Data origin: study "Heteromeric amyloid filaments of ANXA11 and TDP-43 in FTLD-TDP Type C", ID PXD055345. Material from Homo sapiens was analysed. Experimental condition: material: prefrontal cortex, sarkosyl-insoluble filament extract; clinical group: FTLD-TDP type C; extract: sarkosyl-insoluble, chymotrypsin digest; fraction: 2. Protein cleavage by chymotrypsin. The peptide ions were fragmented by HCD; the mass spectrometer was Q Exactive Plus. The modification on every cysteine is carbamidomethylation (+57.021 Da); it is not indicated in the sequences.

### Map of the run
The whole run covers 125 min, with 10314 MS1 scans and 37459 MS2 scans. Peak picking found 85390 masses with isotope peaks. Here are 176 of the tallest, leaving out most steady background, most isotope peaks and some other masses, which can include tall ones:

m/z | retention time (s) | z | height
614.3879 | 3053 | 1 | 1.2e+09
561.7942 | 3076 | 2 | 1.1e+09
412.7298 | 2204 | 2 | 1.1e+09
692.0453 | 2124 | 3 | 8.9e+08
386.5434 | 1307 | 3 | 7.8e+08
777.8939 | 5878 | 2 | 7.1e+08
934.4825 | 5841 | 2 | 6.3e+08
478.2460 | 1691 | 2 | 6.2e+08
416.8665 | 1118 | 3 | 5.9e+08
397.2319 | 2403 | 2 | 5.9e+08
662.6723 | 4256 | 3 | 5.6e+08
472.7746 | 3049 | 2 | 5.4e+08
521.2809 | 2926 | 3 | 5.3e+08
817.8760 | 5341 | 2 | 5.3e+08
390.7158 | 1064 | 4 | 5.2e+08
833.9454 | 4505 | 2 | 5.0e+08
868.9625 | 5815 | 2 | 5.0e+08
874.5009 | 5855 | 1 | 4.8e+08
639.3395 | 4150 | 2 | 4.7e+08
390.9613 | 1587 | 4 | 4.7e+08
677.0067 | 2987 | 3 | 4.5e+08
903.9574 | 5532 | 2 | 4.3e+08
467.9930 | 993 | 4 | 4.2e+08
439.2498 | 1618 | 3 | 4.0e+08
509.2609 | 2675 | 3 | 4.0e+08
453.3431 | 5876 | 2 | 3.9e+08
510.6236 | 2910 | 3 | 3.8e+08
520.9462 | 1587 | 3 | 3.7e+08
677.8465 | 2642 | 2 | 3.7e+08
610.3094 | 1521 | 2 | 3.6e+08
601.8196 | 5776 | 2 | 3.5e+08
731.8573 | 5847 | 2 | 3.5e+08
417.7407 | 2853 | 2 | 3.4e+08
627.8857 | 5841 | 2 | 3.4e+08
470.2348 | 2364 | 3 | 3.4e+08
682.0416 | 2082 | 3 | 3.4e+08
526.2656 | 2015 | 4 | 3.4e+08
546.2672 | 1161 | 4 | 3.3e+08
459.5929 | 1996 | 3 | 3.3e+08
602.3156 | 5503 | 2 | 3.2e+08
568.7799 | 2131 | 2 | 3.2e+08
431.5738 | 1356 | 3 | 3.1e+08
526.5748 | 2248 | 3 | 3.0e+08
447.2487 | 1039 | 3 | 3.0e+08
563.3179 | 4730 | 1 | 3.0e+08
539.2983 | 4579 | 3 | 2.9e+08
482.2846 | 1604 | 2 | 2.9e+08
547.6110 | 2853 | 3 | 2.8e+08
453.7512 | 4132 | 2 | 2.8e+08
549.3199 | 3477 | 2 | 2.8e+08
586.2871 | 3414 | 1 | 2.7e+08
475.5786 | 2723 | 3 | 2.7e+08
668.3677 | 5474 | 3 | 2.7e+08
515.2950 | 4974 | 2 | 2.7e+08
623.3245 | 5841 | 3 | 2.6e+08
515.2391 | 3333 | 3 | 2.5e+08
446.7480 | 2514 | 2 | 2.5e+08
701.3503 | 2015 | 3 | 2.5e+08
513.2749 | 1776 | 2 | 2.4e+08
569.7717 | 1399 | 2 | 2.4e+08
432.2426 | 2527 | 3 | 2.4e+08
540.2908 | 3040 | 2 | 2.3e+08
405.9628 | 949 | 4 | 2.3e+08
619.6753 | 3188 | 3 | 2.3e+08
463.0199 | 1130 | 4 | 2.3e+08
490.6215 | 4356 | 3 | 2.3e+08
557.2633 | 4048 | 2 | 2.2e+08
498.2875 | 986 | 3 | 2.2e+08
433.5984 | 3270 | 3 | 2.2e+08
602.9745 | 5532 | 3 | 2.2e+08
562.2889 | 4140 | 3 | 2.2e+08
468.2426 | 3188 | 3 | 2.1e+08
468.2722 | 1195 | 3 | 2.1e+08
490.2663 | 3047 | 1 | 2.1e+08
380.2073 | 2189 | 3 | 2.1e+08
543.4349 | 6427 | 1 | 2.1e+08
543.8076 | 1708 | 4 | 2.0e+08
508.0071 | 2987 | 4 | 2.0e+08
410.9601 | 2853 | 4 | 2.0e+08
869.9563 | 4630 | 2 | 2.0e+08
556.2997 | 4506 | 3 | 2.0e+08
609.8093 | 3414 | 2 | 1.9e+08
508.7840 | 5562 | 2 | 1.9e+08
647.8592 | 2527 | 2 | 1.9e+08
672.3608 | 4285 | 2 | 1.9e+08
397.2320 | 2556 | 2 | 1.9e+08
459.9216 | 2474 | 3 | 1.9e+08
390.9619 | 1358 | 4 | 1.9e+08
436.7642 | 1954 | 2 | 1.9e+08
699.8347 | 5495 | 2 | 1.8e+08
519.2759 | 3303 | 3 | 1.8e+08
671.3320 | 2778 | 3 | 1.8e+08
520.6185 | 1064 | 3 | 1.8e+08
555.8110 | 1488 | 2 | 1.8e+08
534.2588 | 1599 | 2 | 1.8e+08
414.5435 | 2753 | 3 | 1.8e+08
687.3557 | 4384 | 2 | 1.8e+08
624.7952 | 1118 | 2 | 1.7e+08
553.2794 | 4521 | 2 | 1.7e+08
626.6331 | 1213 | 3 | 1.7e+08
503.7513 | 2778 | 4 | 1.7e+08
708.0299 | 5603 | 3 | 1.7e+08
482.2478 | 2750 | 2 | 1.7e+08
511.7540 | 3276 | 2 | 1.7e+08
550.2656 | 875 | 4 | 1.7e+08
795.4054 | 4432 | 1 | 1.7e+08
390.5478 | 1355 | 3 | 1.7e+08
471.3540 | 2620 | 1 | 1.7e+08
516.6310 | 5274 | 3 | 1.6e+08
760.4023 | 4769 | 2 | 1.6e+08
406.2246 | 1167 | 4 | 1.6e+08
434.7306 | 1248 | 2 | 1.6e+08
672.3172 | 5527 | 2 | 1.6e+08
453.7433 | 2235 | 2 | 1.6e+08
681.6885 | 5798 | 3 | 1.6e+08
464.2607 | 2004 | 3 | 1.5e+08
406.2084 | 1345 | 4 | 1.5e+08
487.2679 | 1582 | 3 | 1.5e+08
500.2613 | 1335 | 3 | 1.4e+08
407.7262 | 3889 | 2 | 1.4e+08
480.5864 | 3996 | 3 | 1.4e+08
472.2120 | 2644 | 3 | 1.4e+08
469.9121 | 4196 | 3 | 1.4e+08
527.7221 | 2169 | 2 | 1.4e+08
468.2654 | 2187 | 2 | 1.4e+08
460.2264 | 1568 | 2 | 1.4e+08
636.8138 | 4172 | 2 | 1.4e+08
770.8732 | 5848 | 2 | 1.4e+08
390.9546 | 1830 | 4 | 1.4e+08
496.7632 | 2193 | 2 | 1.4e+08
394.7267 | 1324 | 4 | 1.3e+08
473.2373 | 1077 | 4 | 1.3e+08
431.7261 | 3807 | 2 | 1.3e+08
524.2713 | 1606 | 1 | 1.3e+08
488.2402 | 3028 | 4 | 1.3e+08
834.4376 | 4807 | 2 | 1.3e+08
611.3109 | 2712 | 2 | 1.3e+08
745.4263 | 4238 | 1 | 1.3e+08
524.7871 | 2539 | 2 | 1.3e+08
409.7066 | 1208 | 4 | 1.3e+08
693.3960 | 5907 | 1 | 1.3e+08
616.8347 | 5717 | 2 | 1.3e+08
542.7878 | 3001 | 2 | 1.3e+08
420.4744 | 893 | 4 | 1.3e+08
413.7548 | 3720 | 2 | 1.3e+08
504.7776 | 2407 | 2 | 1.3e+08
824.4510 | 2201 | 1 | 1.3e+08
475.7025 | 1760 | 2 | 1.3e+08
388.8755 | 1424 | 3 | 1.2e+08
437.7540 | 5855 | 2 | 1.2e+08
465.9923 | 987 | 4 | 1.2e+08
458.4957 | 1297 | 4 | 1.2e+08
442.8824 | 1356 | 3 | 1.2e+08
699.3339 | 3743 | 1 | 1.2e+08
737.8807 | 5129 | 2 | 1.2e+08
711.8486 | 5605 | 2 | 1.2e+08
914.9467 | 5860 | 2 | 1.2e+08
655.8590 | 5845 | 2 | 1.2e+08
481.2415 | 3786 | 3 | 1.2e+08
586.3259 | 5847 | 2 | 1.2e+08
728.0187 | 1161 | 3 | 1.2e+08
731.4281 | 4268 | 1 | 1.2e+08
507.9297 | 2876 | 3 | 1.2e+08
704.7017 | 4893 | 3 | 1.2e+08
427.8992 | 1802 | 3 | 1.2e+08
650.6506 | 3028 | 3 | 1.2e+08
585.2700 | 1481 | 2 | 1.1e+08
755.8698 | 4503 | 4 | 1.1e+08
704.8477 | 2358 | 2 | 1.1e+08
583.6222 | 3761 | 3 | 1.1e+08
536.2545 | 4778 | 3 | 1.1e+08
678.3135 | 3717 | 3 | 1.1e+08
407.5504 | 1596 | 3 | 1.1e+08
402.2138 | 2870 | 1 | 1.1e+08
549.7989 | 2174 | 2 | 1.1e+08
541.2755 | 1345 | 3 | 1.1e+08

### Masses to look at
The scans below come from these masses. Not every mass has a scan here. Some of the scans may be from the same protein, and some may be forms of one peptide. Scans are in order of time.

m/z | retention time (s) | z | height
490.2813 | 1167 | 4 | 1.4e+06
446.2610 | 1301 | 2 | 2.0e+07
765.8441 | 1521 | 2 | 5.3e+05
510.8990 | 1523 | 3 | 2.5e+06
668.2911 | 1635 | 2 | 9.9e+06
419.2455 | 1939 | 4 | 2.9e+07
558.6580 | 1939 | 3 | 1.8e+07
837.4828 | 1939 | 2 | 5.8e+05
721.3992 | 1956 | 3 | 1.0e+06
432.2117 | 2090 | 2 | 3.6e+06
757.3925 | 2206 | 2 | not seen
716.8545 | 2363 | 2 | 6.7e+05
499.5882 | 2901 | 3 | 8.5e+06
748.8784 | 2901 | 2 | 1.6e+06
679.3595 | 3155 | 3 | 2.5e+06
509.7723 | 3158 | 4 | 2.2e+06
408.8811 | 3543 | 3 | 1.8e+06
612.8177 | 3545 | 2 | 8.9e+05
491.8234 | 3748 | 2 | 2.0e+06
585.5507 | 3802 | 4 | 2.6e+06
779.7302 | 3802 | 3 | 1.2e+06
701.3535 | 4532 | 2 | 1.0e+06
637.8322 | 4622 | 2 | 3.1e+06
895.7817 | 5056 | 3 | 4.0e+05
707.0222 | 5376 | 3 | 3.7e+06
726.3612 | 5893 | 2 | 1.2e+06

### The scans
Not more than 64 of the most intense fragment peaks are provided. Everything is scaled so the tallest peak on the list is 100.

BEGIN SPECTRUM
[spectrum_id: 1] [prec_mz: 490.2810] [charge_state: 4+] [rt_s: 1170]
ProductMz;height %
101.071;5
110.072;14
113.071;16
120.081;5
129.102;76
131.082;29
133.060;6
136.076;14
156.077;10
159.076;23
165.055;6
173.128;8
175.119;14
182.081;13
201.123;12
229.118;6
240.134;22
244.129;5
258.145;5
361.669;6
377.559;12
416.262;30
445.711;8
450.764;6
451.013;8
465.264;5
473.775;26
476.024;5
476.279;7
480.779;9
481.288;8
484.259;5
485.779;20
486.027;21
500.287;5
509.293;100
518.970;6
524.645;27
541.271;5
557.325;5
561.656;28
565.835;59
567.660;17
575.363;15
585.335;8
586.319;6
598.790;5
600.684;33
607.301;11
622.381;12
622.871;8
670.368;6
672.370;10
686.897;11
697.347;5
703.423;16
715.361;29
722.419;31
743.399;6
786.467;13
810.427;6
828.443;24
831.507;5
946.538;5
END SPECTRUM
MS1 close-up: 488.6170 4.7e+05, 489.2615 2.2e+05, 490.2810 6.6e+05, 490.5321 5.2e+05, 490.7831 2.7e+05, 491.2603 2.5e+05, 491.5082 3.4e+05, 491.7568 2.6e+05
Annotated peaks: {"509.293": "y9²⁺", "565.835": "y10²⁺", "600.684": "y16³⁺", "722.419": "y13²⁺", "416.262": "y7²⁺", "131.082": "a2", "715.361": "b7", "524.645": "y14³⁺", "473.775": "y8²⁺", "828.443": "b8", "159.076": "b2", "240.134": "b3-H2O", "486.027": "precursor-NH3⁴⁺", "485.779": "precursor-H2O⁴⁺", "567.660": "y15³⁺", "703.423": "y6", "575.363": "y5", "175.119": "y1", "786.467": "y14²⁺", "622.381": "y11²⁺", "201.123": "int. TV", "377.559": "y10³⁺", "686.897": "y12²⁺", "451.013": "y16⁴⁺ isotope", "173.128": "int. TV-CO", "476.279": "y17⁴⁺ isotope", "229.118": "int. VE", "450.764": "y16⁴⁺", "810.427": "b8-H2O", "586.319": "b6", "101.071": "immonium Q", "500.287": "y9-H2O²⁺", "465.264": "y8-NH3²⁺", "831.507": "y7", "476.024": "y17⁴⁺", "697.347": "b7-H2O", "258.145": "b3", "557.325": "y10-NH3²⁺", "946.538": "y8", "244.129": "int. DK"}
Candidate sequences:
1. GTVEKAEIIADKQSGKKR - 99%

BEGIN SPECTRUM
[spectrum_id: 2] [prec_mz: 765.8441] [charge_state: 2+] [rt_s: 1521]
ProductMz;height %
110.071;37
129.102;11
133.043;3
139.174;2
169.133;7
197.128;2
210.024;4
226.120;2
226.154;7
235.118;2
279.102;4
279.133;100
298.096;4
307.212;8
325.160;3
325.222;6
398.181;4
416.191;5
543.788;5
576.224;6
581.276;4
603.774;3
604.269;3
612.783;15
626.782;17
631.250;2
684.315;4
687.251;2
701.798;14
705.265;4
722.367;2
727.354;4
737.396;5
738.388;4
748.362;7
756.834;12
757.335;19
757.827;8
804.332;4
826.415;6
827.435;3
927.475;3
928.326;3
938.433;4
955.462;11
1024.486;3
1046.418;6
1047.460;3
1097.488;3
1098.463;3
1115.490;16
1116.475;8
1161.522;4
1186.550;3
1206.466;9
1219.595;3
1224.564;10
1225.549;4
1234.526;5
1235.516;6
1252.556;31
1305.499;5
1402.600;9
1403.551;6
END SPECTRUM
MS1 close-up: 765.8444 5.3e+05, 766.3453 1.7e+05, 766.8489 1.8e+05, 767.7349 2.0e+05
Annotated peaks: {"279.133": "y2", "110.071": "immonium H", "1252.556": "b10", "757.335": "precursor-NH3²⁺", "626.782": "b10²⁺", "1115.490": "b9", "701.798": "y11²⁺", "756.834": "precursor-H2O²⁺", "955.462": "b8", "1224.564": "a10", "1402.600": "y11", "1206.466": "y9", "307.212": "b3-H2O", "226.154": "b2", "169.133": "int. PV-CO", "826.415": "b7", "576.224": "y4", "325.222": "b3", "1235.516": "b10-NH3", "1046.418": "y8", "416.191": "y3", "1234.526": "b10-H2O", "727.354": "b6", "581.276": "b5-H2O", "298.096": "int. CH", "398.181": "y3-H2O", "705.265": "y5", "938.433": "b8-NH3", "804.332": "y6", "133.043": "immonium C(cam)", "1098.463": "b9-NH3", "1097.488": "b9-H2O", "927.475": "a8", "197.128": "int. PV", "235.118": "int. HP", "687.251": "y5-H2O"}
Candidate sequences:
1. KPVCNQVECHPY - 99%

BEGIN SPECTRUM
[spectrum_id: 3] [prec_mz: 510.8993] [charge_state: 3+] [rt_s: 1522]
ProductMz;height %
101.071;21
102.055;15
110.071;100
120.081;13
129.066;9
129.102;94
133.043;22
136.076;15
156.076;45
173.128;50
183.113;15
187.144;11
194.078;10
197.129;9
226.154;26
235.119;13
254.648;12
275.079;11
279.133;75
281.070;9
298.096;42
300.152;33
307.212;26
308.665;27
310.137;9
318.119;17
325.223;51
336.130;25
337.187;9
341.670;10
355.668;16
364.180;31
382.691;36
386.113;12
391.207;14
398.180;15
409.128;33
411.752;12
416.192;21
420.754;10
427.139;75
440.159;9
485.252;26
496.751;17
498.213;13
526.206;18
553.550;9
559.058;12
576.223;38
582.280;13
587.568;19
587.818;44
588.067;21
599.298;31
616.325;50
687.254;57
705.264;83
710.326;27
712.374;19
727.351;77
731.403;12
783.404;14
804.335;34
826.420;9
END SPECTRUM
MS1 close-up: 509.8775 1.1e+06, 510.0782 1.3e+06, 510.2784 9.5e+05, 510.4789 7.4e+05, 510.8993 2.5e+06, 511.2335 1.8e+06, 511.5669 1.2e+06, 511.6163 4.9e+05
Same neutral mass as scan 2, in a different charge state and at about the same time. Recurring here: that scan's b3, b6, b7, y2, y3, y4, y5 and y6.
Annotated peaks: {"110.071": "immonium H", "705.264": "y5", "727.351": "b6", "279.133": "y2", "427.139": "int. ECH", "687.254": "y5-H2O", "325.223": "b3", "298.096": "int. CH", "576.223": "y4", "804.335": "y6", "409.128": "int. ECH-H2O", "300.152": "b5²⁺", "599.298": "b5", "364.180": "b6²⁺", "710.326": "b6-NH3", "226.154": "b2", "307.212": "b3-H2O", "485.252": "b4", "133.043": "immonium C(cam)", "416.192": "y3", "101.071": "immonium Q", "526.206": "int. VECH", "355.668": "b6-NH3²⁺", "102.055": "immonium E", "136.076": "immonium Y", "398.180": "y3-H2O", "235.119": "int. HP", "275.079": "int. CN", "826.420": "b7", "197.129": "int. PV"}
Candidate sequences:
1. KPVCNQVECHPY - 99%

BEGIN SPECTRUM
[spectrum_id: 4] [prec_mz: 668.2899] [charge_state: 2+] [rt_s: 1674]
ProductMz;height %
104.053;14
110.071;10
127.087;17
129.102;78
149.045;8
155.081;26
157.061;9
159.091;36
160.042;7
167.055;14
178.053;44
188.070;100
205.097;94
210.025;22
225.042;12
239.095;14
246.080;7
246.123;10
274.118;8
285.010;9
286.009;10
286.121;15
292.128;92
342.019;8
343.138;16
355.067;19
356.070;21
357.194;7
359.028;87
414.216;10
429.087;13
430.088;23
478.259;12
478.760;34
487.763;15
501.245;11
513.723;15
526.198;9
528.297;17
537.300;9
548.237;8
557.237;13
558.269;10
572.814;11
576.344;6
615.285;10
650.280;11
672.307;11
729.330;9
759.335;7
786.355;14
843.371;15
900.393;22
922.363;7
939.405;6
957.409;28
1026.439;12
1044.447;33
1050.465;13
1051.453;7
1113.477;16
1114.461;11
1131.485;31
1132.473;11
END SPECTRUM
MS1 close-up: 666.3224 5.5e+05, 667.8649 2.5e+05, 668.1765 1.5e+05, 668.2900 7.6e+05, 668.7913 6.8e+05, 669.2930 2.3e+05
Annotated peaks: {"205.097": "y1", "292.128": "y2", "159.091": "immonium W", "1044.447": "b14", "1131.485": "b15", "957.409": "b13", "155.081": "b2", "900.393": "b12", "127.087": "a2", "1113.477": "b15-H2O", "843.371": "b11", "286.121": "b3", "513.723": "b14-H2O²⁺", "786.355": "b10", "104.053": "immonium M", "557.237": "b15-H2O²⁺", "1050.465": "y13", "1026.439": "b14-H2O", "1114.461": "b15-NH3", "501.245": "b5", "672.307": "b8", "414.216": "b4", "558.269": "b6", "615.285": "b7", "729.330": "b9", "274.118": "y2-H2O", "922.363": "y12", "357.194": "int. PMK", "939.405": "b13-H2O"}
Candidate sequences:
1. GPMKSGGGGGGGGSSW - 99%

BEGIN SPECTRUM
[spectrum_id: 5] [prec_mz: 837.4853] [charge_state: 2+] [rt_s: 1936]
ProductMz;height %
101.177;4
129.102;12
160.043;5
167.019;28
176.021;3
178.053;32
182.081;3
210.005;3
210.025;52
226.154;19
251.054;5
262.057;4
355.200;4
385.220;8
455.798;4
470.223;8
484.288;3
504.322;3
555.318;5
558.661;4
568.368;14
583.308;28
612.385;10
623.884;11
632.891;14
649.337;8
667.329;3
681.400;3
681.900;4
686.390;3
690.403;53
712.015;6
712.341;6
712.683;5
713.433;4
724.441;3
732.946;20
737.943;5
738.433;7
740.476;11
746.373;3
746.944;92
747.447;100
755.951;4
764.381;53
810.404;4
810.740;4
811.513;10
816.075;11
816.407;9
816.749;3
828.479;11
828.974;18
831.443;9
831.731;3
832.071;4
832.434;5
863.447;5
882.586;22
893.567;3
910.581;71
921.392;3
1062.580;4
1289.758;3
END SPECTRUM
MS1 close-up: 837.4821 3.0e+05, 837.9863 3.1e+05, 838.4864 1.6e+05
Annotated peaks: {"747.447": "b13²⁺ isotope", "746.944": "b13²⁺", "910.581": "b8", "764.381": "y6", "690.403": "b12²⁺", "583.308": "int. PKEDI", "882.586": "a8", "226.154": "int. PK", "828.974": "precursor-NH3²⁺", "632.891": "b11²⁺", "568.368": "b10²⁺", "740.476": "b6", "623.884": "b11-H2O²⁺", "828.479": "precursor-H2O²⁺", "612.385": "b5", "811.513": "b7", "385.220": "b3", "470.223": "int. PKED", "738.433": "b13-NH3²⁺", "863.447": "y7", "737.943": "b13-H2O²⁺", "681.900": "b12-H2O²⁺ isotope", "355.200": "int. PKE", "455.798": "b8²⁺", "1062.580": "y9", "746.373": "y6-H2O", "681.400": "b12-H2O²⁺", "504.322": "b9²⁺", "484.288": "b4", "667.329": "y5", "182.081": "y1"}
Candidate sequences:
1. RVEVKKAVPKEDIY - 99%

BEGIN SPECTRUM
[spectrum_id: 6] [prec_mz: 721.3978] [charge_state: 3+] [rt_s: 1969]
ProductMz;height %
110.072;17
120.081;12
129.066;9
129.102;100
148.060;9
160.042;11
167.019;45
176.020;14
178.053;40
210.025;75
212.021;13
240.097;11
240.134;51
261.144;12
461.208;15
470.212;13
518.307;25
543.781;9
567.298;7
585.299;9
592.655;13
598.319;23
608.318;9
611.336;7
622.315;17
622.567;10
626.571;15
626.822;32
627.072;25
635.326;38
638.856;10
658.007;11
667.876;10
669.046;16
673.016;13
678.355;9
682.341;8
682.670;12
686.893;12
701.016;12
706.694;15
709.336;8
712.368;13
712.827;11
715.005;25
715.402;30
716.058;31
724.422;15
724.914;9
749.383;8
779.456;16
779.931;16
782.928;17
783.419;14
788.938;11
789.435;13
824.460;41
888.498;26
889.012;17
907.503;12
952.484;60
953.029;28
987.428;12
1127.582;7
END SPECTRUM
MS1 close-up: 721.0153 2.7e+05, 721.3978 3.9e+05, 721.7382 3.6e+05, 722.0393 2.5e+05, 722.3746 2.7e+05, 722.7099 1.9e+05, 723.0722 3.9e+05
Compared with scan 1, the neutral mass is about 204.08 Da heavier. Shifted by that mass, divided by the ion's charge: scan 1's y5 to 779.456 (y7 here), y6 to 907.503 (y8 here), y7²⁺ to 518.307 (y9²⁺ here), y9²⁺ to 611.336 (y11²⁺ here), y10²⁺ to 667.876 (y12²⁺ here).
Annotated peaks: {"240.134": "b3-H2O", "824.460": "y15²⁺", "715.402": "precursor-H2O³⁺", "953.029": "y17²⁺", "888.498": "y16²⁺", "518.307": "y9²⁺", "779.931": "y14-H2O²⁺", "779.456": "y7", "724.422": "y13²⁺", "789.435": "y14²⁺ isotope", "907.503": "y8", "120.081": "immonium F", "788.938": "y14²⁺", "667.876": "y12²⁺", "611.336": "y11²⁺", "1127.582": "b11", "567.298": "y10-NH3²⁺"}
Candidate sequences:
1. GTVEKAEIIADKQSGKKRGF - 90%

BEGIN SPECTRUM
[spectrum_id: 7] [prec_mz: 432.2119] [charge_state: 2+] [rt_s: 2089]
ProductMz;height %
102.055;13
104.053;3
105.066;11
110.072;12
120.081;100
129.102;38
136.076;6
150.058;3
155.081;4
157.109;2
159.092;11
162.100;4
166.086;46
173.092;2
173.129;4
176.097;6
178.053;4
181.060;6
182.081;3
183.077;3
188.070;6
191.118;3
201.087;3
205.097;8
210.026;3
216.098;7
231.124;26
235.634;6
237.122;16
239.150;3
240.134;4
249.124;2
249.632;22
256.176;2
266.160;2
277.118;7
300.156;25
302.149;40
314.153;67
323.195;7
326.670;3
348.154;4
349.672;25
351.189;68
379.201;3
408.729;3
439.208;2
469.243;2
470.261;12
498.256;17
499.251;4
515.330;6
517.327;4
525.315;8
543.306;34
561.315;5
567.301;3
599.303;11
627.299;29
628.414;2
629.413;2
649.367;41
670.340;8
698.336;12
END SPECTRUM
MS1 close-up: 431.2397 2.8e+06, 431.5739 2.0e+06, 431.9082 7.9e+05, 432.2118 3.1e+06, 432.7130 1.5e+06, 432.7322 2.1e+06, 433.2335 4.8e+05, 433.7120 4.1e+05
Annotated peaks: {"120.081": "immonium F", "351.189": "b3", "314.153": "b5²⁺", "166.086": "y1", "627.299": "b5", "349.672": "b6²⁺", "249.632": "b4²⁺", "498.256": "b4", "237.122": "y2", "102.055": "immonium E", "698.336": "b6", "110.072": "immonium H", "470.261": "a4", "599.303": "a5", "670.340": "a6", "277.118": "int. FE", "323.195": "a3", "348.154": "y3-H2O", "201.087": "int. EA", "183.077": "int. EA-H2O", "249.124": "int. FE-CO", "173.092": "int. EA-CO"}
Candidate sequences:
1. RGHFEAF - 70%
2. anything else - 30%

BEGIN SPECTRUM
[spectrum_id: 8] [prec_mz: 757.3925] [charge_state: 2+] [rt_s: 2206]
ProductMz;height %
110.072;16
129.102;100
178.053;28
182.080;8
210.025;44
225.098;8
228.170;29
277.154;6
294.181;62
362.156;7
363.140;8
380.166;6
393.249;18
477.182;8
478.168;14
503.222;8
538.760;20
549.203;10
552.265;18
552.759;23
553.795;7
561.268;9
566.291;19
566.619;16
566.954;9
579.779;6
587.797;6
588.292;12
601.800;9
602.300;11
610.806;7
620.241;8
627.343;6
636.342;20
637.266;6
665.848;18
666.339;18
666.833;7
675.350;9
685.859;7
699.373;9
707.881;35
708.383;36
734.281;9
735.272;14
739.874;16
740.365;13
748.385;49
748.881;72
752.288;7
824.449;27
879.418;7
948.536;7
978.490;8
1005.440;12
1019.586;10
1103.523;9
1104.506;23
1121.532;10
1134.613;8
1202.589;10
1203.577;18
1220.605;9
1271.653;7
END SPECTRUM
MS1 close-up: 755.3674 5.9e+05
Annotated peaks: {"748.881": "precursor-NH3²⁺", "294.181": "y2", "748.385": "precursor-H2O²⁺", "228.170": "int. VK", "1104.506": "b11-NH3", "552.759": "b11-NH3²⁺", "636.342": "y12²⁺", "552.265": "b11-H2O²⁺", "393.249": "y3", "666.339": "b13-NH3²⁺", "1203.577": "b12-NH3", "665.848": "b13-H2O²⁺", "110.072": "immonium H", "735.272": "b7-NH3", "478.168": "b4-NH3", "1005.440": "b10-NH3", "602.300": "b12-NH3²⁺", "1121.532": "b11", "549.203": "b5-NH3", "1019.586": "y10", "1202.589": "b12-H2O", "601.800": "b12-H2O²⁺", "1103.523": "b11-H2O", "561.268": "b11²⁺", "734.281": "b7-H2O", "1220.605": "b12", "1134.613": "y11", "477.182": "b4-H2O", "225.098": "b2-H2O", "620.241": "b6-NH3", "503.222": "b10-NH3²⁺", "363.140": "b3-NH3", "610.806": "b12²⁺", "1271.653": "y12", "362.156": "b3-H2O", "752.288": "b7", "948.536": "y9", "277.154": "y2-NH3", "637.266": "b6", "627.343": "y12-H2O²⁺", "380.166": "b3"}
Candidate sequences:
1. QNHDAADKAAVVKF - 99%

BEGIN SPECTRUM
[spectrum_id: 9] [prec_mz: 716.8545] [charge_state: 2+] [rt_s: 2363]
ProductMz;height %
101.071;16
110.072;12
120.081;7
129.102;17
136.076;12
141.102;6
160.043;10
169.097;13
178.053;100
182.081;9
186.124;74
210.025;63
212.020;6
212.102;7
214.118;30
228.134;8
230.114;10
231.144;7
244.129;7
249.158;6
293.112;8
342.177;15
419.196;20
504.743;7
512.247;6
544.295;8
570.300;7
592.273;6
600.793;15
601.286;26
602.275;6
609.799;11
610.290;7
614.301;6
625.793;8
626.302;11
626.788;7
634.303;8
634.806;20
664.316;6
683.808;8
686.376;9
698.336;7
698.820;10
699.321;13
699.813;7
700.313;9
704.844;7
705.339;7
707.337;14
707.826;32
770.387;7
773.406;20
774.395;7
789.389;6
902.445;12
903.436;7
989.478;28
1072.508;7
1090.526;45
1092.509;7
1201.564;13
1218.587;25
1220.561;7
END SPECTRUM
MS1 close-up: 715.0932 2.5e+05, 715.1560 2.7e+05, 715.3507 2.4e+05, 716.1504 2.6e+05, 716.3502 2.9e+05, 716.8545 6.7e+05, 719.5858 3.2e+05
Annotated peaks: {"186.124": "a2", "1090.526": "y10", "214.118": "b2", "989.478": "y9", "601.286": "y11-NH3²⁺", "1218.587": "y11", "773.406": "y7", "101.071": "immonium Q", "600.793": "y11-H2O²⁺", "342.177": "b3", "1201.564": "y11-NH3", "110.072": "immonium H", "902.445": "y8", "609.799": "y11²⁺", "230.114": "int. QT", "686.376": "y6", "228.134": "int. VQ", "1072.508": "y10-H2O", "212.102": "int. QT-H2O", "120.081": "immonium F", "512.247": "b5-H2O"}
Candidate sequences:
1. NVQTSESGLRGHF isolated at M+1 - 99%

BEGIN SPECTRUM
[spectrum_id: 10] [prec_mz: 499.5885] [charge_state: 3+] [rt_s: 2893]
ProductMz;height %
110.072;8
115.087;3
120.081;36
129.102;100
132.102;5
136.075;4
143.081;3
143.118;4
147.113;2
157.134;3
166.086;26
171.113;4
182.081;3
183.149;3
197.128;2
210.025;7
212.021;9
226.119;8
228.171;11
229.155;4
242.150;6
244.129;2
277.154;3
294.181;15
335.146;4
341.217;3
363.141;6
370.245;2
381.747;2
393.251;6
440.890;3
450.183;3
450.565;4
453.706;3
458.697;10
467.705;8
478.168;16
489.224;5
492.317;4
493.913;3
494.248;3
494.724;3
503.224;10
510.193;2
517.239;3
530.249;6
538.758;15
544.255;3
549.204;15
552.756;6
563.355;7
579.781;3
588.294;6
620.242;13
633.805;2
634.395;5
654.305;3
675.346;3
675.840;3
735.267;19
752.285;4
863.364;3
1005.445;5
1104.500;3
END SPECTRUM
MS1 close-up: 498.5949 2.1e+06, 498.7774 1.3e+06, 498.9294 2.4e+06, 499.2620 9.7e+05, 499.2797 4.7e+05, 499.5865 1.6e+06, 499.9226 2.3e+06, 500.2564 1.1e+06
Against scan 8, the neutral mass is about 17.03 Da lighter. The peaks in common include that scan's y2 and y3. Moved by the same mass, divided by the ion's charge: that scan's b3 to 363.141, b6 to 620.242, b7 to 735.267, b11 to 1104.500, b11²⁺ to 552.756.
Annotated peaks: {"120.081": "immonium F", "166.086": "y1", "735.267": "b7", "478.168": "b4", "549.204": "b5", "294.181": "y2", "620.242": "b6", "228.171": "int. VK", "458.697": "b9-H2O²⁺", "503.224": "b10²⁺", "110.072": "immonium H", "467.705": "b9²⁺", "563.355": "y5", "242.150": "int. AAV", "552.756": "b11²⁺", "363.141": "b3", "393.251": "y3", "1005.445": "b10", "634.395": "y6", "143.118": "int. AV-CO", "171.113": "int. AV", "335.146": "a3", "492.317": "y4", "494.248": "precursor-NH3³⁺ isotope", "493.913": "precursor-NH3³⁺", "277.154": "y2-NH3", "1104.500": "b11", "863.364": "b8", "143.081": "int. AA", "115.087": "int. AA-CO", "341.217": "int. AAVV", "244.129": "int. DK", "381.747": "y7²⁺", "197.128": "y3²⁺", "370.245": "int. KAAV"}
Candidate sequences:
1. [Gln->pyro-Glu]-QNHDAADKAAVVKF - 99%

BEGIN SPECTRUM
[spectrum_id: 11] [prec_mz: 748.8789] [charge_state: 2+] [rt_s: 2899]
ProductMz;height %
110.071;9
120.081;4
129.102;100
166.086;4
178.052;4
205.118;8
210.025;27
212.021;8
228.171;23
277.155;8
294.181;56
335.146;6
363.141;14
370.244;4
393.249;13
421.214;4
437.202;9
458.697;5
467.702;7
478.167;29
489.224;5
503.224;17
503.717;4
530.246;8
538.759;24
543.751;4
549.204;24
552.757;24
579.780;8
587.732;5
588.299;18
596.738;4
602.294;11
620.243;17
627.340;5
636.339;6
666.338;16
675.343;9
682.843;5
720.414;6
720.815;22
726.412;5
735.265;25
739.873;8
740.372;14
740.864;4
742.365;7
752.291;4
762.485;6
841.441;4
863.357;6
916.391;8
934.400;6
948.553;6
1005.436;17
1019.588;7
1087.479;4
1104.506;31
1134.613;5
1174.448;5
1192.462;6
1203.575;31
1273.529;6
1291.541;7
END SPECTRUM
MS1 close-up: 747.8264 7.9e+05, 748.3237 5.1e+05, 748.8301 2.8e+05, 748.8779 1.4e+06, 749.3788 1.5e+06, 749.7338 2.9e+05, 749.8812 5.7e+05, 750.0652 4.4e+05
The same neutral mass as scan 10, in a different charge state and at about the same time. Shared peaks include scan 10's b9²⁺, b10, b10²⁺, b11, b11²⁺, y1, y2 and y3.
Annotated peaks: {"294.181": "y2", "1203.575": "b12", "1104.506": "b11", "478.167": "b4", "735.265": "b7", "552.757": "b11²⁺", "549.204": "b5", "228.171": "int. VK", "503.224": "b10²⁺", "1005.436": "b10", "620.243": "b6", "666.338": "b13²⁺", "363.141": "b3", "740.372": "precursor-H2O²⁺ isotope", "393.249": "y3", "602.294": "b12²⁺", "110.071": "immonium H", "739.873": "precursor-H2O²⁺", "916.391": "b9-H2O", "277.155": "y2-NH3", "1019.588": "y10", "467.702": "b9²⁺", "863.357": "b8", "636.339": "y12²⁺", "934.400": "b9", "948.553": "y9", "335.146": "a3", "762.485": "y7", "458.697": "b9-H2O²⁺", "627.340": "y12-H2O²⁺", "1134.613": "y11", "370.244": "int. KAAV", "120.081": "immonium F", "543.751": "b11-H2O²⁺", "1087.479": "b11-NH3", "166.086": "y1"}
Candidate sequences:
1. [Gln->pyro-Glu]-QNHDAADKAAVVKF - 99%

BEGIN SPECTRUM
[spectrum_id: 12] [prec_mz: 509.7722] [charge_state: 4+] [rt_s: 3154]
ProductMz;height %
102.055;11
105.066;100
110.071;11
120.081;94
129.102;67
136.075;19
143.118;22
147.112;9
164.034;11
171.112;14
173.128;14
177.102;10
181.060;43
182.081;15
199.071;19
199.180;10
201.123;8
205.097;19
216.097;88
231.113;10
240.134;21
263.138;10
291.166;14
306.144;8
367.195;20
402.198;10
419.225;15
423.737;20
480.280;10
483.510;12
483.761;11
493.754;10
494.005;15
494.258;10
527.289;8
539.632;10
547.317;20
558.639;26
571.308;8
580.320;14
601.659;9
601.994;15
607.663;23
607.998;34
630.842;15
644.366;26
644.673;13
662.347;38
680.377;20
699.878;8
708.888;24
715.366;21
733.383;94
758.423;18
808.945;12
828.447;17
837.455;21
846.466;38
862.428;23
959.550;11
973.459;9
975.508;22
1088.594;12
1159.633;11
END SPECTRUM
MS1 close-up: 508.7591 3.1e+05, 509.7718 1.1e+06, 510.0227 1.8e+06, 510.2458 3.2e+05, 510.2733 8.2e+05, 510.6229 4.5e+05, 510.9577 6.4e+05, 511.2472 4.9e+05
Annotated peaks: {"733.383": "y7", "120.081": "immonium F", "216.097": "b2", "129.102": "y1-H2O", "662.347": "y6", "846.466": "y8", "607.998": "y17³⁺ isotope", "558.639": "y16³⁺", "644.366": "y12²⁺", "708.888": "y13²⁺", "607.663": "y17³⁺", "715.366": "y7-H2O", "837.455": "y16²⁺", "547.317": "y5", "367.195": "y7²⁺", "423.737": "y8²⁺", "205.097": "int. FG", "199.071": "b2-NH3", "758.423": "y14²⁺", "419.225": "y4", "580.320": "y11²⁺", "291.166": "y3", "173.128": "int. TV-CO", "1088.594": "y10", "808.945": "y15²⁺", "1159.633": "y11", "959.550": "y9", "102.055": "immonium E", "480.280": "y9²⁺", "402.198": "y4-NH3", "539.632": "y15³⁺", "177.102": "int. FG-CO", "147.112": "y1", "571.308": "y11-H2O²⁺", "306.144": "int. FGT", "201.123": "int. TV", "699.878": "y13-H2O²⁺"}
Candidate sequences:
1. SQFGTVEKAEIIADKQSGK - 99%

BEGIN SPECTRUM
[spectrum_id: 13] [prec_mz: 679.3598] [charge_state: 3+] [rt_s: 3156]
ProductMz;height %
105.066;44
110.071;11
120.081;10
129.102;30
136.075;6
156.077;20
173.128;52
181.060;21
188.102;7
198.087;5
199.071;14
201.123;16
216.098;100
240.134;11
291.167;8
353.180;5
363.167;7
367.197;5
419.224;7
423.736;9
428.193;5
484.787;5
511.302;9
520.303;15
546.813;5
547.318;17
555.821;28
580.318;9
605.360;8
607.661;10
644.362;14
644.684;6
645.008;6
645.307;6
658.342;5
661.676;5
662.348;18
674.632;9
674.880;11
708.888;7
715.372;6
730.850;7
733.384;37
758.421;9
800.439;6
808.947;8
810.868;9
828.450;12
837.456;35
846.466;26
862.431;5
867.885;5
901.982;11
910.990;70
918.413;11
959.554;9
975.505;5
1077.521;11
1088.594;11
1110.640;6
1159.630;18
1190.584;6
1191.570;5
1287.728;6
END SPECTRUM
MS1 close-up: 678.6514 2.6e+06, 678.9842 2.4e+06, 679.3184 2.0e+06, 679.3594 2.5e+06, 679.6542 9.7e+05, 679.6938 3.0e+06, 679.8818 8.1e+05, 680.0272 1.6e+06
The same neutral mass as scan 12, at another charge and at about the same time. The peaks in common include that scan's y11, y11²⁺, y12²⁺, y13²⁺, y14²⁺, y15²⁺, y16²⁺ and y17³⁺.
Annotated peaks: {"216.098": "b2", "910.990": "y17²⁺", "173.128": "int. TV-CO", "733.384": "y7", "837.456": "y16²⁺", "129.102": "y1-H2O", "846.466": "y8", "662.348": "y6", "1159.630": "y11", "547.318": "y5", "201.123": "int. TV", "644.362": "y12²⁺", "199.071": "b2-NH3", "828.450": "y8-H2O", "1077.521": "b10", "1088.594": "y10", "901.982": "y17-H2O²⁺", "120.081": "immonium F", "607.661": "y17³⁺", "959.554": "y9", "580.318": "y11²⁺", "423.736": "y8²⁺", "758.421": "y14²⁺", "291.167": "y3", "808.947": "y15²⁺", "419.224": "y4", "708.888": "y13²⁺", "188.102": "a2", "363.167": "b3", "715.372": "y7-H2O", "800.439": "y15-NH3²⁺", "1287.728": "y12", "198.087": "b2-H2O", "367.197": "y7²⁺"}
Candidate sequences:
1. SQFGTVEKAEIIADKQSGK - 99%

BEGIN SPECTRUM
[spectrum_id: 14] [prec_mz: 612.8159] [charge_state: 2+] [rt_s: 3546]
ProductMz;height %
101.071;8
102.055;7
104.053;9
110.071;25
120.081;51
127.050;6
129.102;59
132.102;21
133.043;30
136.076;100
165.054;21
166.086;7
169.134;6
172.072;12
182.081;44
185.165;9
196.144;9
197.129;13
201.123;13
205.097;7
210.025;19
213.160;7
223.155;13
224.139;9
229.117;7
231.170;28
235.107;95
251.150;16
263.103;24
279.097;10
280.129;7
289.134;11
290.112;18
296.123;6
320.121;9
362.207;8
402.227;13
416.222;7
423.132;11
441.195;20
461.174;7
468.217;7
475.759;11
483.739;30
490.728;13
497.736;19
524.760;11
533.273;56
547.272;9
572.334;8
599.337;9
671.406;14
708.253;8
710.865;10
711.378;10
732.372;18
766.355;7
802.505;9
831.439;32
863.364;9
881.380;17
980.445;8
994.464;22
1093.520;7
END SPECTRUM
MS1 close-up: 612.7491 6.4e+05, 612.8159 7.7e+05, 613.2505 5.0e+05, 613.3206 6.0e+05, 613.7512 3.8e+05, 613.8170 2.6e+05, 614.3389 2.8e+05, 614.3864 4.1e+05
Annotated peaks: {"235.107": "a2", "120.081": "immonium F", "133.043": "immonium C(cam)", "231.170": "y2", "263.103": "b2", "994.464": "b8", "132.102": "y1", "441.195": "b7²⁺", "497.736": "b8²⁺", "881.380": "b7", "423.132": "b3", "547.272": "b9²⁺", "863.364": "b7-H2O", "802.505": "y7", "766.355": "b6", "213.160": "y2-H2O"}
Candidate sequences:
1. DFCKSKDIVL - 99%

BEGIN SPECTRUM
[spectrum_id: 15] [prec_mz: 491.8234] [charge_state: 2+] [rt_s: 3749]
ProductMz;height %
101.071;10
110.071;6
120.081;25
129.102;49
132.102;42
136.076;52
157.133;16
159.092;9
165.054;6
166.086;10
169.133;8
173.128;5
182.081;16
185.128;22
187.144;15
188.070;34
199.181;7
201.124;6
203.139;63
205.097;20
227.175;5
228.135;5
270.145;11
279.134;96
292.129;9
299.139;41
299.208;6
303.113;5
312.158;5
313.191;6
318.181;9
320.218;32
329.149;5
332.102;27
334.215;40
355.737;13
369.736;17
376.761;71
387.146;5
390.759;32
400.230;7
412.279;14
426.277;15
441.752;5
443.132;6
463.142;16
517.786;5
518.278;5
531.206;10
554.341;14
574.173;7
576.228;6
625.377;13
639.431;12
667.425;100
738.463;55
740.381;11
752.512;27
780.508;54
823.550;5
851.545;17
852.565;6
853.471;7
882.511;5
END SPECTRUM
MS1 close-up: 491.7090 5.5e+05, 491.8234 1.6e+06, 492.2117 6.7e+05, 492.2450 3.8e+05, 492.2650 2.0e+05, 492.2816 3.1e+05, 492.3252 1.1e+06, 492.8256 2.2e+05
Annotated peaks: {"667.425": "b6", "203.139": "y2", "780.508": "b7", "132.102": "y1", "334.215": "b6²⁺", "390.759": "b7²⁺", "752.512": "a7", "185.128": "y2-H2O", "851.545": "b8", "426.277": "b8²⁺", "554.341": "b5", "639.431": "a6", "270.145": "int. TPA", "823.550": "a8"}
Candidate sequences:
1. KRTPALIAL - 90%
2. LARNVLIAL - 10%
The fragments do not clearly separate these candidates.

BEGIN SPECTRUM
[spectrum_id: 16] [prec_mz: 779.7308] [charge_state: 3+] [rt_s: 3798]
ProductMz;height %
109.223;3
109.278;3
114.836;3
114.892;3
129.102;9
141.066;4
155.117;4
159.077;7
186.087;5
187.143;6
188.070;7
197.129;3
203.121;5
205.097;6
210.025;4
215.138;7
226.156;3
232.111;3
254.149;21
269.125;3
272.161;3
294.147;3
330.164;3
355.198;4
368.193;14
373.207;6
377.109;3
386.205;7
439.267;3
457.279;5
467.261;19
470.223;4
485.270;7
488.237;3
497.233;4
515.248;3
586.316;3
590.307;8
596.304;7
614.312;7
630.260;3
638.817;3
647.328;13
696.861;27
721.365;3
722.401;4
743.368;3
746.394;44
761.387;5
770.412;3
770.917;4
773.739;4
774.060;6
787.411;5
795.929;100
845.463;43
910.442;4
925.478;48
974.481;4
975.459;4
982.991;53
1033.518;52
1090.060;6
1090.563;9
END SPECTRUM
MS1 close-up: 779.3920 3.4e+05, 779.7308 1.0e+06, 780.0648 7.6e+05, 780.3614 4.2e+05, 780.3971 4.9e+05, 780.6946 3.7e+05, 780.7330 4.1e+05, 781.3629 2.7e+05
Annotated peaks: {"795.929": "y13²⁺", "982.991": "y16²⁺", "1033.518": "y17²⁺", "925.478": "y15²⁺", "746.394": "y12²⁺", "845.463": "y14²⁺", "696.861": "y11²⁺", "254.149": "b3-H2O", "647.328": "y10²⁺", "1090.563": "y18²⁺ isotope", "590.307": "y9²⁺", "215.138": "int. TL", "159.077": "b2", "373.207": "b4", "187.143": "int. TL-CO", "1090.060": "y18²⁺", "774.060": "precursor-NH3³⁺", "787.411": "y13-NH3²⁺", "470.223": "b5-H2O", "355.198": "b4-H2O", "974.481": "y16-NH3²⁺", "141.066": "b2-H2O", "197.129": "int. TL-H2O", "330.164": "int. LTD", "377.109": "int. TDC", "272.161": "b3", "488.237": "b5", "630.260": "b6-H2O", "638.817": "y10-NH3²⁺"}
Candidate sequences:
1. GTLTDCVVVVNPQTKRSRCF - 99%

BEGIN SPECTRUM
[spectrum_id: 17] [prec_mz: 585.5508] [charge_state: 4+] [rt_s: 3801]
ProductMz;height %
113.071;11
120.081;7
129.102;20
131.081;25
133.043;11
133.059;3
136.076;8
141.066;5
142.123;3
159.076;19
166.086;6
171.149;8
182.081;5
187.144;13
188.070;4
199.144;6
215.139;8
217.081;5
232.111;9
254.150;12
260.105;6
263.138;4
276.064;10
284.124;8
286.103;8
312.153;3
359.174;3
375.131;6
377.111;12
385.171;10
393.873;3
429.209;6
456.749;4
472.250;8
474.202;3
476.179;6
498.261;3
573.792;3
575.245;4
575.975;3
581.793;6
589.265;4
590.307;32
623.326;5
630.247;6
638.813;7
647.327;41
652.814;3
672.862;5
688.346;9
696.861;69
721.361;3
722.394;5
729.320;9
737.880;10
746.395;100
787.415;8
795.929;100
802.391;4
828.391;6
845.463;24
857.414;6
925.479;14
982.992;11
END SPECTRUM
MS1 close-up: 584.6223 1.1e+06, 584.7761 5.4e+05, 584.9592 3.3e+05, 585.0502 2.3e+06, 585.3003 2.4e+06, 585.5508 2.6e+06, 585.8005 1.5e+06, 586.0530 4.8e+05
Annotated peaks: {"746.395": "y12²⁺", "795.929": "y13²⁺", "696.861": "y11²⁺", "647.327": "y10²⁺", "590.307": "y9²⁺", "131.081": "a2", "845.463": "y14²⁺", "159.076": "b2", "925.479": "y15²⁺", "187.144": "int. TL-CO", "254.150": "b3-H2O", "377.111": "int. TDC", "982.992": "y16²⁺", "133.043": "immonium C(cam)", "737.880": "y12-NH3²⁺", "276.064": "int. DC", "232.111": "int. CV-CO", "729.320": "b7-H2O", "688.346": "y11-NH3²⁺", "787.415": "y13-NH3²⁺", "215.139": "int. TL", "171.149": "int. VV-CO", "638.813": "y10-NH3²⁺", "120.081": "immonium F", "476.179": "int. TDCV", "375.131": "int. DCV", "199.144": "int. VV", "581.793": "y9-NH3²⁺", "260.105": "int. CV", "166.086": "y1", "828.391": "b8-H2O", "141.066": "b2-H2O", "217.081": "int. TD", "474.202": "int. DCVV", "359.174": "int. CVV", "393.873": "y9³⁺"}
Candidate sequences:
1. GTLTDCVVVVNPQTKRSRCF isolated at M+2 - 99%

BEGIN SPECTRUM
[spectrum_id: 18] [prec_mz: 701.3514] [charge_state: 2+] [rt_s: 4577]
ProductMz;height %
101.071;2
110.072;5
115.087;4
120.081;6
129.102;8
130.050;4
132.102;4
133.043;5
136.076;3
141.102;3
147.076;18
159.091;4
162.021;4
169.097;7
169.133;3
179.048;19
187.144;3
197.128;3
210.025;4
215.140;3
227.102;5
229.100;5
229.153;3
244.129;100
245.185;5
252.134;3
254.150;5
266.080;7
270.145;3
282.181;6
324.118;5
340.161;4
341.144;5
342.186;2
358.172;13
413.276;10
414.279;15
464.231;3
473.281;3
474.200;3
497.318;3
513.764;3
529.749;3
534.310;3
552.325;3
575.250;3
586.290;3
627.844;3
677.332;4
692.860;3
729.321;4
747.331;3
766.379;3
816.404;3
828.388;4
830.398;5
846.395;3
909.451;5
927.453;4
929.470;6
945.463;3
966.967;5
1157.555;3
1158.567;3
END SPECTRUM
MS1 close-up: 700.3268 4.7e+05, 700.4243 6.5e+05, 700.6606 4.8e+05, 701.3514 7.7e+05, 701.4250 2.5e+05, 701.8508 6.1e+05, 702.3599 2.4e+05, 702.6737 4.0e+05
Annotated peaks: {"244.129": "y2", "147.076": "y1", "358.172": "y3", "227.102": "y2-NH3", "254.150": "b3-H2O", "133.043": "immonium C(cam)", "341.144": "y3-NH3", "828.388": "b8-H2O", "130.050": "y1-NH3", "340.161": "y3-H2O", "927.453": "b9-H2O", "729.321": "b7-H2O", "846.395": "b8", "747.331": "b7", "215.140": "int. TL", "1158.567": "b11", "197.128": "int. TL-H2O", "187.144": "int. TL-CO", "945.463": "b9", "474.200": "int. DCVV", "101.071": "immonium Q"}
Candidate sequences:
1. GTLTDCVVVVNPQ - 90%

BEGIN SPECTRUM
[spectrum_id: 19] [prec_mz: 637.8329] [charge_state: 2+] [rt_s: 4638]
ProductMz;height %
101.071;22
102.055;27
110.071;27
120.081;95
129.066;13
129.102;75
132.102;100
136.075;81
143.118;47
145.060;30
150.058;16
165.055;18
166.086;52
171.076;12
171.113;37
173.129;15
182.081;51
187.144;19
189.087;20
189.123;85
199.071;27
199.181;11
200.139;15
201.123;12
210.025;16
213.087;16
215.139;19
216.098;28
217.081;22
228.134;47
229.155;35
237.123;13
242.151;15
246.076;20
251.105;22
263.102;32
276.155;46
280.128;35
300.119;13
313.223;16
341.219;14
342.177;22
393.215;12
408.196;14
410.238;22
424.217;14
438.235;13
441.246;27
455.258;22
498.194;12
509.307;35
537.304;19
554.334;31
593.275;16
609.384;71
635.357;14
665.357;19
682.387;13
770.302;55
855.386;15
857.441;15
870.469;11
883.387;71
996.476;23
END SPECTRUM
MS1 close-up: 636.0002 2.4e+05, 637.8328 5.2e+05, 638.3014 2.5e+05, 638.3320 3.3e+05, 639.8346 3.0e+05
Annotated peaks: {"132.102": "y1", "189.123": "y2", "228.134": "b3", "143.118": "a2", "276.155": "y3", "171.113": "b2", "554.334": "b6", "102.055": "immonium E", "101.071": "immonium Q", "342.177": "int. NVQ", "455.258": "b5", "665.357": "b7-NH3", "537.304": "b6-NH3", "593.275": "y6", "313.223": "a4", "200.139": "a3", "341.219": "b4", "682.387": "b7", "438.235": "b5-NH3", "870.469": "b9"}
Candidate sequences:
1. IGGLNVQTSESGL - 99%

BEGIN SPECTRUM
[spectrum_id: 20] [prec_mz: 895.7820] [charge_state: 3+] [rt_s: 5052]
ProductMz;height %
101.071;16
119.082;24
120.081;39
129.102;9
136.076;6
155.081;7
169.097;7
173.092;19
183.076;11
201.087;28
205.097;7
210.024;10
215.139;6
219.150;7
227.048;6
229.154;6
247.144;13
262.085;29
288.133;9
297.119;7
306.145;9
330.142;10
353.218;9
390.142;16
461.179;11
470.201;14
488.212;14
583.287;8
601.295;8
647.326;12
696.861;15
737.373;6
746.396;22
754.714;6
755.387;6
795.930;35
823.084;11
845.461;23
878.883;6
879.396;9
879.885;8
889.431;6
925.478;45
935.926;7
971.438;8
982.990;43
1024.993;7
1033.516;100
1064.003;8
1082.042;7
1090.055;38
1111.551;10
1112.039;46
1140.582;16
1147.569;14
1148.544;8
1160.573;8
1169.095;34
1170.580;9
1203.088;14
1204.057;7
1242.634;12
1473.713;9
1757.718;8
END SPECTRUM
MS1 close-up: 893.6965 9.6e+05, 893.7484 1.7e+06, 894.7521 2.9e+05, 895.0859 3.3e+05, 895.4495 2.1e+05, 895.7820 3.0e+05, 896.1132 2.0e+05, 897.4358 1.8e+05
Annotated peaks: {"1033.516": "y17²⁺", "925.478": "y15²⁺", "982.990": "y16²⁺", "120.081": "immonium F", "1090.055": "y18²⁺", "795.930": "y13²⁺", "1169.095": "y20²⁺", "201.087": "b2", "845.461": "y14²⁺", "746.396": "y12²⁺", "173.092": "a2", "1140.582": "y19²⁺", "101.071": "immonium Q", "696.861": "y11²⁺", "488.212": "b5-H2O", "647.326": "y10²⁺", "1242.634": "y21²⁺", "183.076": "b2-H2O", "330.142": "b3-H2O", "306.145": "int. FGT", "288.133": "int. FGT-H2O", "601.295": "b6-H2O", "1160.573": "y20-NH3²⁺", "205.097": "int. FG", "1024.993": "y17-NH3²⁺", "215.139": "int. TL"}
Candidate sequences:
1. EAFGTLTDCVVVVNPQTKRSRCF isolated at M+1 - 99%

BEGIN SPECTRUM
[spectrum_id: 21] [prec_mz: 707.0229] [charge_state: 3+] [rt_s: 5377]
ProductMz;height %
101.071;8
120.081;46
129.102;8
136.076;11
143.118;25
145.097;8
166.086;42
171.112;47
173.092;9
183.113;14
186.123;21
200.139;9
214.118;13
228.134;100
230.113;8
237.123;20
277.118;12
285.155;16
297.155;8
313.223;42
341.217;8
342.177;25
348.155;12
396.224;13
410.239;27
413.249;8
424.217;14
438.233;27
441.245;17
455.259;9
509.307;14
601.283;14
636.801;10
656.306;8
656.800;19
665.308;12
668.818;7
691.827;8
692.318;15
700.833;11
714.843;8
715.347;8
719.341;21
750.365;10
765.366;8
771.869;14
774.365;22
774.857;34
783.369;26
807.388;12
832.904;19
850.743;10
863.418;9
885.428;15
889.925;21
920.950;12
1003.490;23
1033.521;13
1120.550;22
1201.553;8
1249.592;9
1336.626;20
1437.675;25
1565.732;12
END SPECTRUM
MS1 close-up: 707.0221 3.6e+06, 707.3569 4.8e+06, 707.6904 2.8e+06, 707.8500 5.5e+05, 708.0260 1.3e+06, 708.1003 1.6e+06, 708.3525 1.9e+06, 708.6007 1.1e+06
Compared with scan 19, this peptide measures about 844.40 Da heavier. The peaks in common include scan 19's b2, b3, b4 and b5. Shifted by that mass: scan 19's y2 to 1033.521 (y9 here), y3 to 1120.550 (y10 here), y6 to 1437.675 (y13 here).
Annotated peaks: {"228.134": "b3", "171.112": "b2", "120.081": "immonium F", "166.086": "y1", "313.223": "a4", "774.857": "y14-NH3²⁺", "438.233": "b5-NH3", "783.369": "y14²⁺", "143.118": "a2", "1437.675": "y13", "342.177": "int. NVQ", "1003.490": "y19²⁺", "1120.550": "y10", "774.365": "y14-H2O²⁺", "719.341": "y13²⁺", "186.123": "int. NV-CO", "889.925": "y16²⁺", "237.123": "y2", "1336.626": "y12", "832.904": "y15²⁺", "285.155": "int. GLN", "1033.521": "y9", "214.118": "int. NV", "277.118": "int. FE", "348.155": "y3-H2O", "1565.732": "y14", "1249.592": "y11", "200.139": "a3", "455.259": "b5", "863.418": "y7", "230.113": "int. QT", "341.217": "b4", "101.071": "immonium Q", "668.818": "y12²⁺"}
Candidate sequences:
1. IGGLNVQTSESGLRGHFEAF - 99%

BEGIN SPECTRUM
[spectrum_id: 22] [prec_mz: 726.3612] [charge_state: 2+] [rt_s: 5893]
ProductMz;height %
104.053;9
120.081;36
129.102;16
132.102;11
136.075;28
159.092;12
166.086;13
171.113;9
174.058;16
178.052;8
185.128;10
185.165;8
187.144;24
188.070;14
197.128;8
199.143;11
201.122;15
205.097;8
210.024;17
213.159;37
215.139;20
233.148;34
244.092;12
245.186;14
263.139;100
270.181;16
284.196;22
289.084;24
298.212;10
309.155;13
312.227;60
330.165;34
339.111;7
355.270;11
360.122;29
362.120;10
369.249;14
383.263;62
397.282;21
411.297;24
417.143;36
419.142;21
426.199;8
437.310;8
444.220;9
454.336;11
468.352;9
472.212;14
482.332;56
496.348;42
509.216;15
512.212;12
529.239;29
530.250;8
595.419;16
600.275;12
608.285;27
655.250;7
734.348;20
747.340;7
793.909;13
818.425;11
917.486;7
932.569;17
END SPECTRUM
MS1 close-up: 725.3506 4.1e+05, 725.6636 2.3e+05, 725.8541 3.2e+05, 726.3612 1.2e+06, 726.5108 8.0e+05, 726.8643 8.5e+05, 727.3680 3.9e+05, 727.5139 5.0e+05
Annotated peaks: {"263.139": "y2", "120.081": "immonium F", "330.165": "b3", "136.075": "immonium Y", "187.144": "a2", "734.348": "y6", "215.139": "b2", "166.086": "y1", "309.155": "int. PPN", "426.199": "y3", "197.128": "b2-H2O"}
Candidate sequences:
1. TLDIFAGPPNYPF - 80%
2. anything else - 20%

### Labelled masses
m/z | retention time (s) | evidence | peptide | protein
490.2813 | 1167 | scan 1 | GTVEKAEIIADKQSGKKR | HNRNPA0
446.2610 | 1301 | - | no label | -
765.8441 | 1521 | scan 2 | KPVCNQVECHPY | AKR1C1 (or a close relative)
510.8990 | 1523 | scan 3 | KPVCNQVECHPY | AKR1C1 (or a close relative)
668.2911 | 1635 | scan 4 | GPMKSGGGGGGGGSSW | HNRNPA0
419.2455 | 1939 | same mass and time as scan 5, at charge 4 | RVEVKKAVPKEDIY | HNRNPA0
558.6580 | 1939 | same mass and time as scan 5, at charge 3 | RVEVKKAVPKEDIY | HNRNPA0
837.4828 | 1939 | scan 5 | RVEVKKAVPKEDIY | HNRNPA0
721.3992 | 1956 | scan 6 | GTVEKAEIIADKQSGKKRGF | HNRNPA0
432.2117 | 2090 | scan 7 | RGHFEAF (uncertain) | HNRNPA0, if the peptide is right
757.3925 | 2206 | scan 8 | QNHDAADKAAVVKF | HNRNPA0
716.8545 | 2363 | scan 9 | NVQTSESGLRGHF isolated at M+1 | HNRNPA0
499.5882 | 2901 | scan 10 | [Gln->pyro-Glu]-QNHDAADKAAVVKF | HNRNPA0
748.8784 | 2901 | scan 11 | [Gln->pyro-Glu]-QNHDAADKAAVVKF | HNRNPA0
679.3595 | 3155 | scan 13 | SQFGTVEKAEIIADKQSGK | HNRNPA0
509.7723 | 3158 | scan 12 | SQFGTVEKAEIIADKQSGK | HNRNPA0
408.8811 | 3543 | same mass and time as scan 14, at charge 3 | DFCKSKDIVL | AKR1C1 (or a close relative)
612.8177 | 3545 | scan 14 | DFCKSKDIVL | AKR1C1 (or a close relative)
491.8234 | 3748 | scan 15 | KRTPALIAL | AKR1C1 (or a close relative)
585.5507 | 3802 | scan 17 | GTLTDCVVVVNPQTKRSRCF isolated at M+2 | HNRNPA0
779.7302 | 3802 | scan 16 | GTLTDCVVVVNPQTKRSRCF | HNRNPA0
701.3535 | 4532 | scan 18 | GTLTDCVVVVNPQ | HNRNPA0
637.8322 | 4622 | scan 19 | IGGLNVQTSESGL | HNRNPA0
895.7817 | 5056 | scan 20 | EAFGTLTDCVVVVNPQTKRSRCF isolated at M+1 | HNRNPA0
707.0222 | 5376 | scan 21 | IGGLNVQTSESGLRGHFEAF | HNRNPA0
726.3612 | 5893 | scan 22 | TLDIFAGPPNYPF (uncertain) | AKR1C1 (or a close relative), if the peptide is right

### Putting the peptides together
- Scans 1, 4, 5, 6, 8, 9, 10, 11, 12, 13, 16, 17, 18, 19, 20 and 21: 12 peptides of Heterogeneous nuclear ribonucleoprotein A0 (HNRNPA0, Q13151). These scans cover residues 11-50, 119-141, 147-160, 167-180 and 266-281 of its 305 residues. Scan 7 may belong here too.
- Scans 2, 3, 14 and 15: 3 peptides of Aldo-keto reductase family 1 member C1 (AKR1C1, Q04828). These scans cover residues 185-196, 204-213 and 249-257 of its 323 residues. Each could also come from a close relative. Scan 22 may belong here too.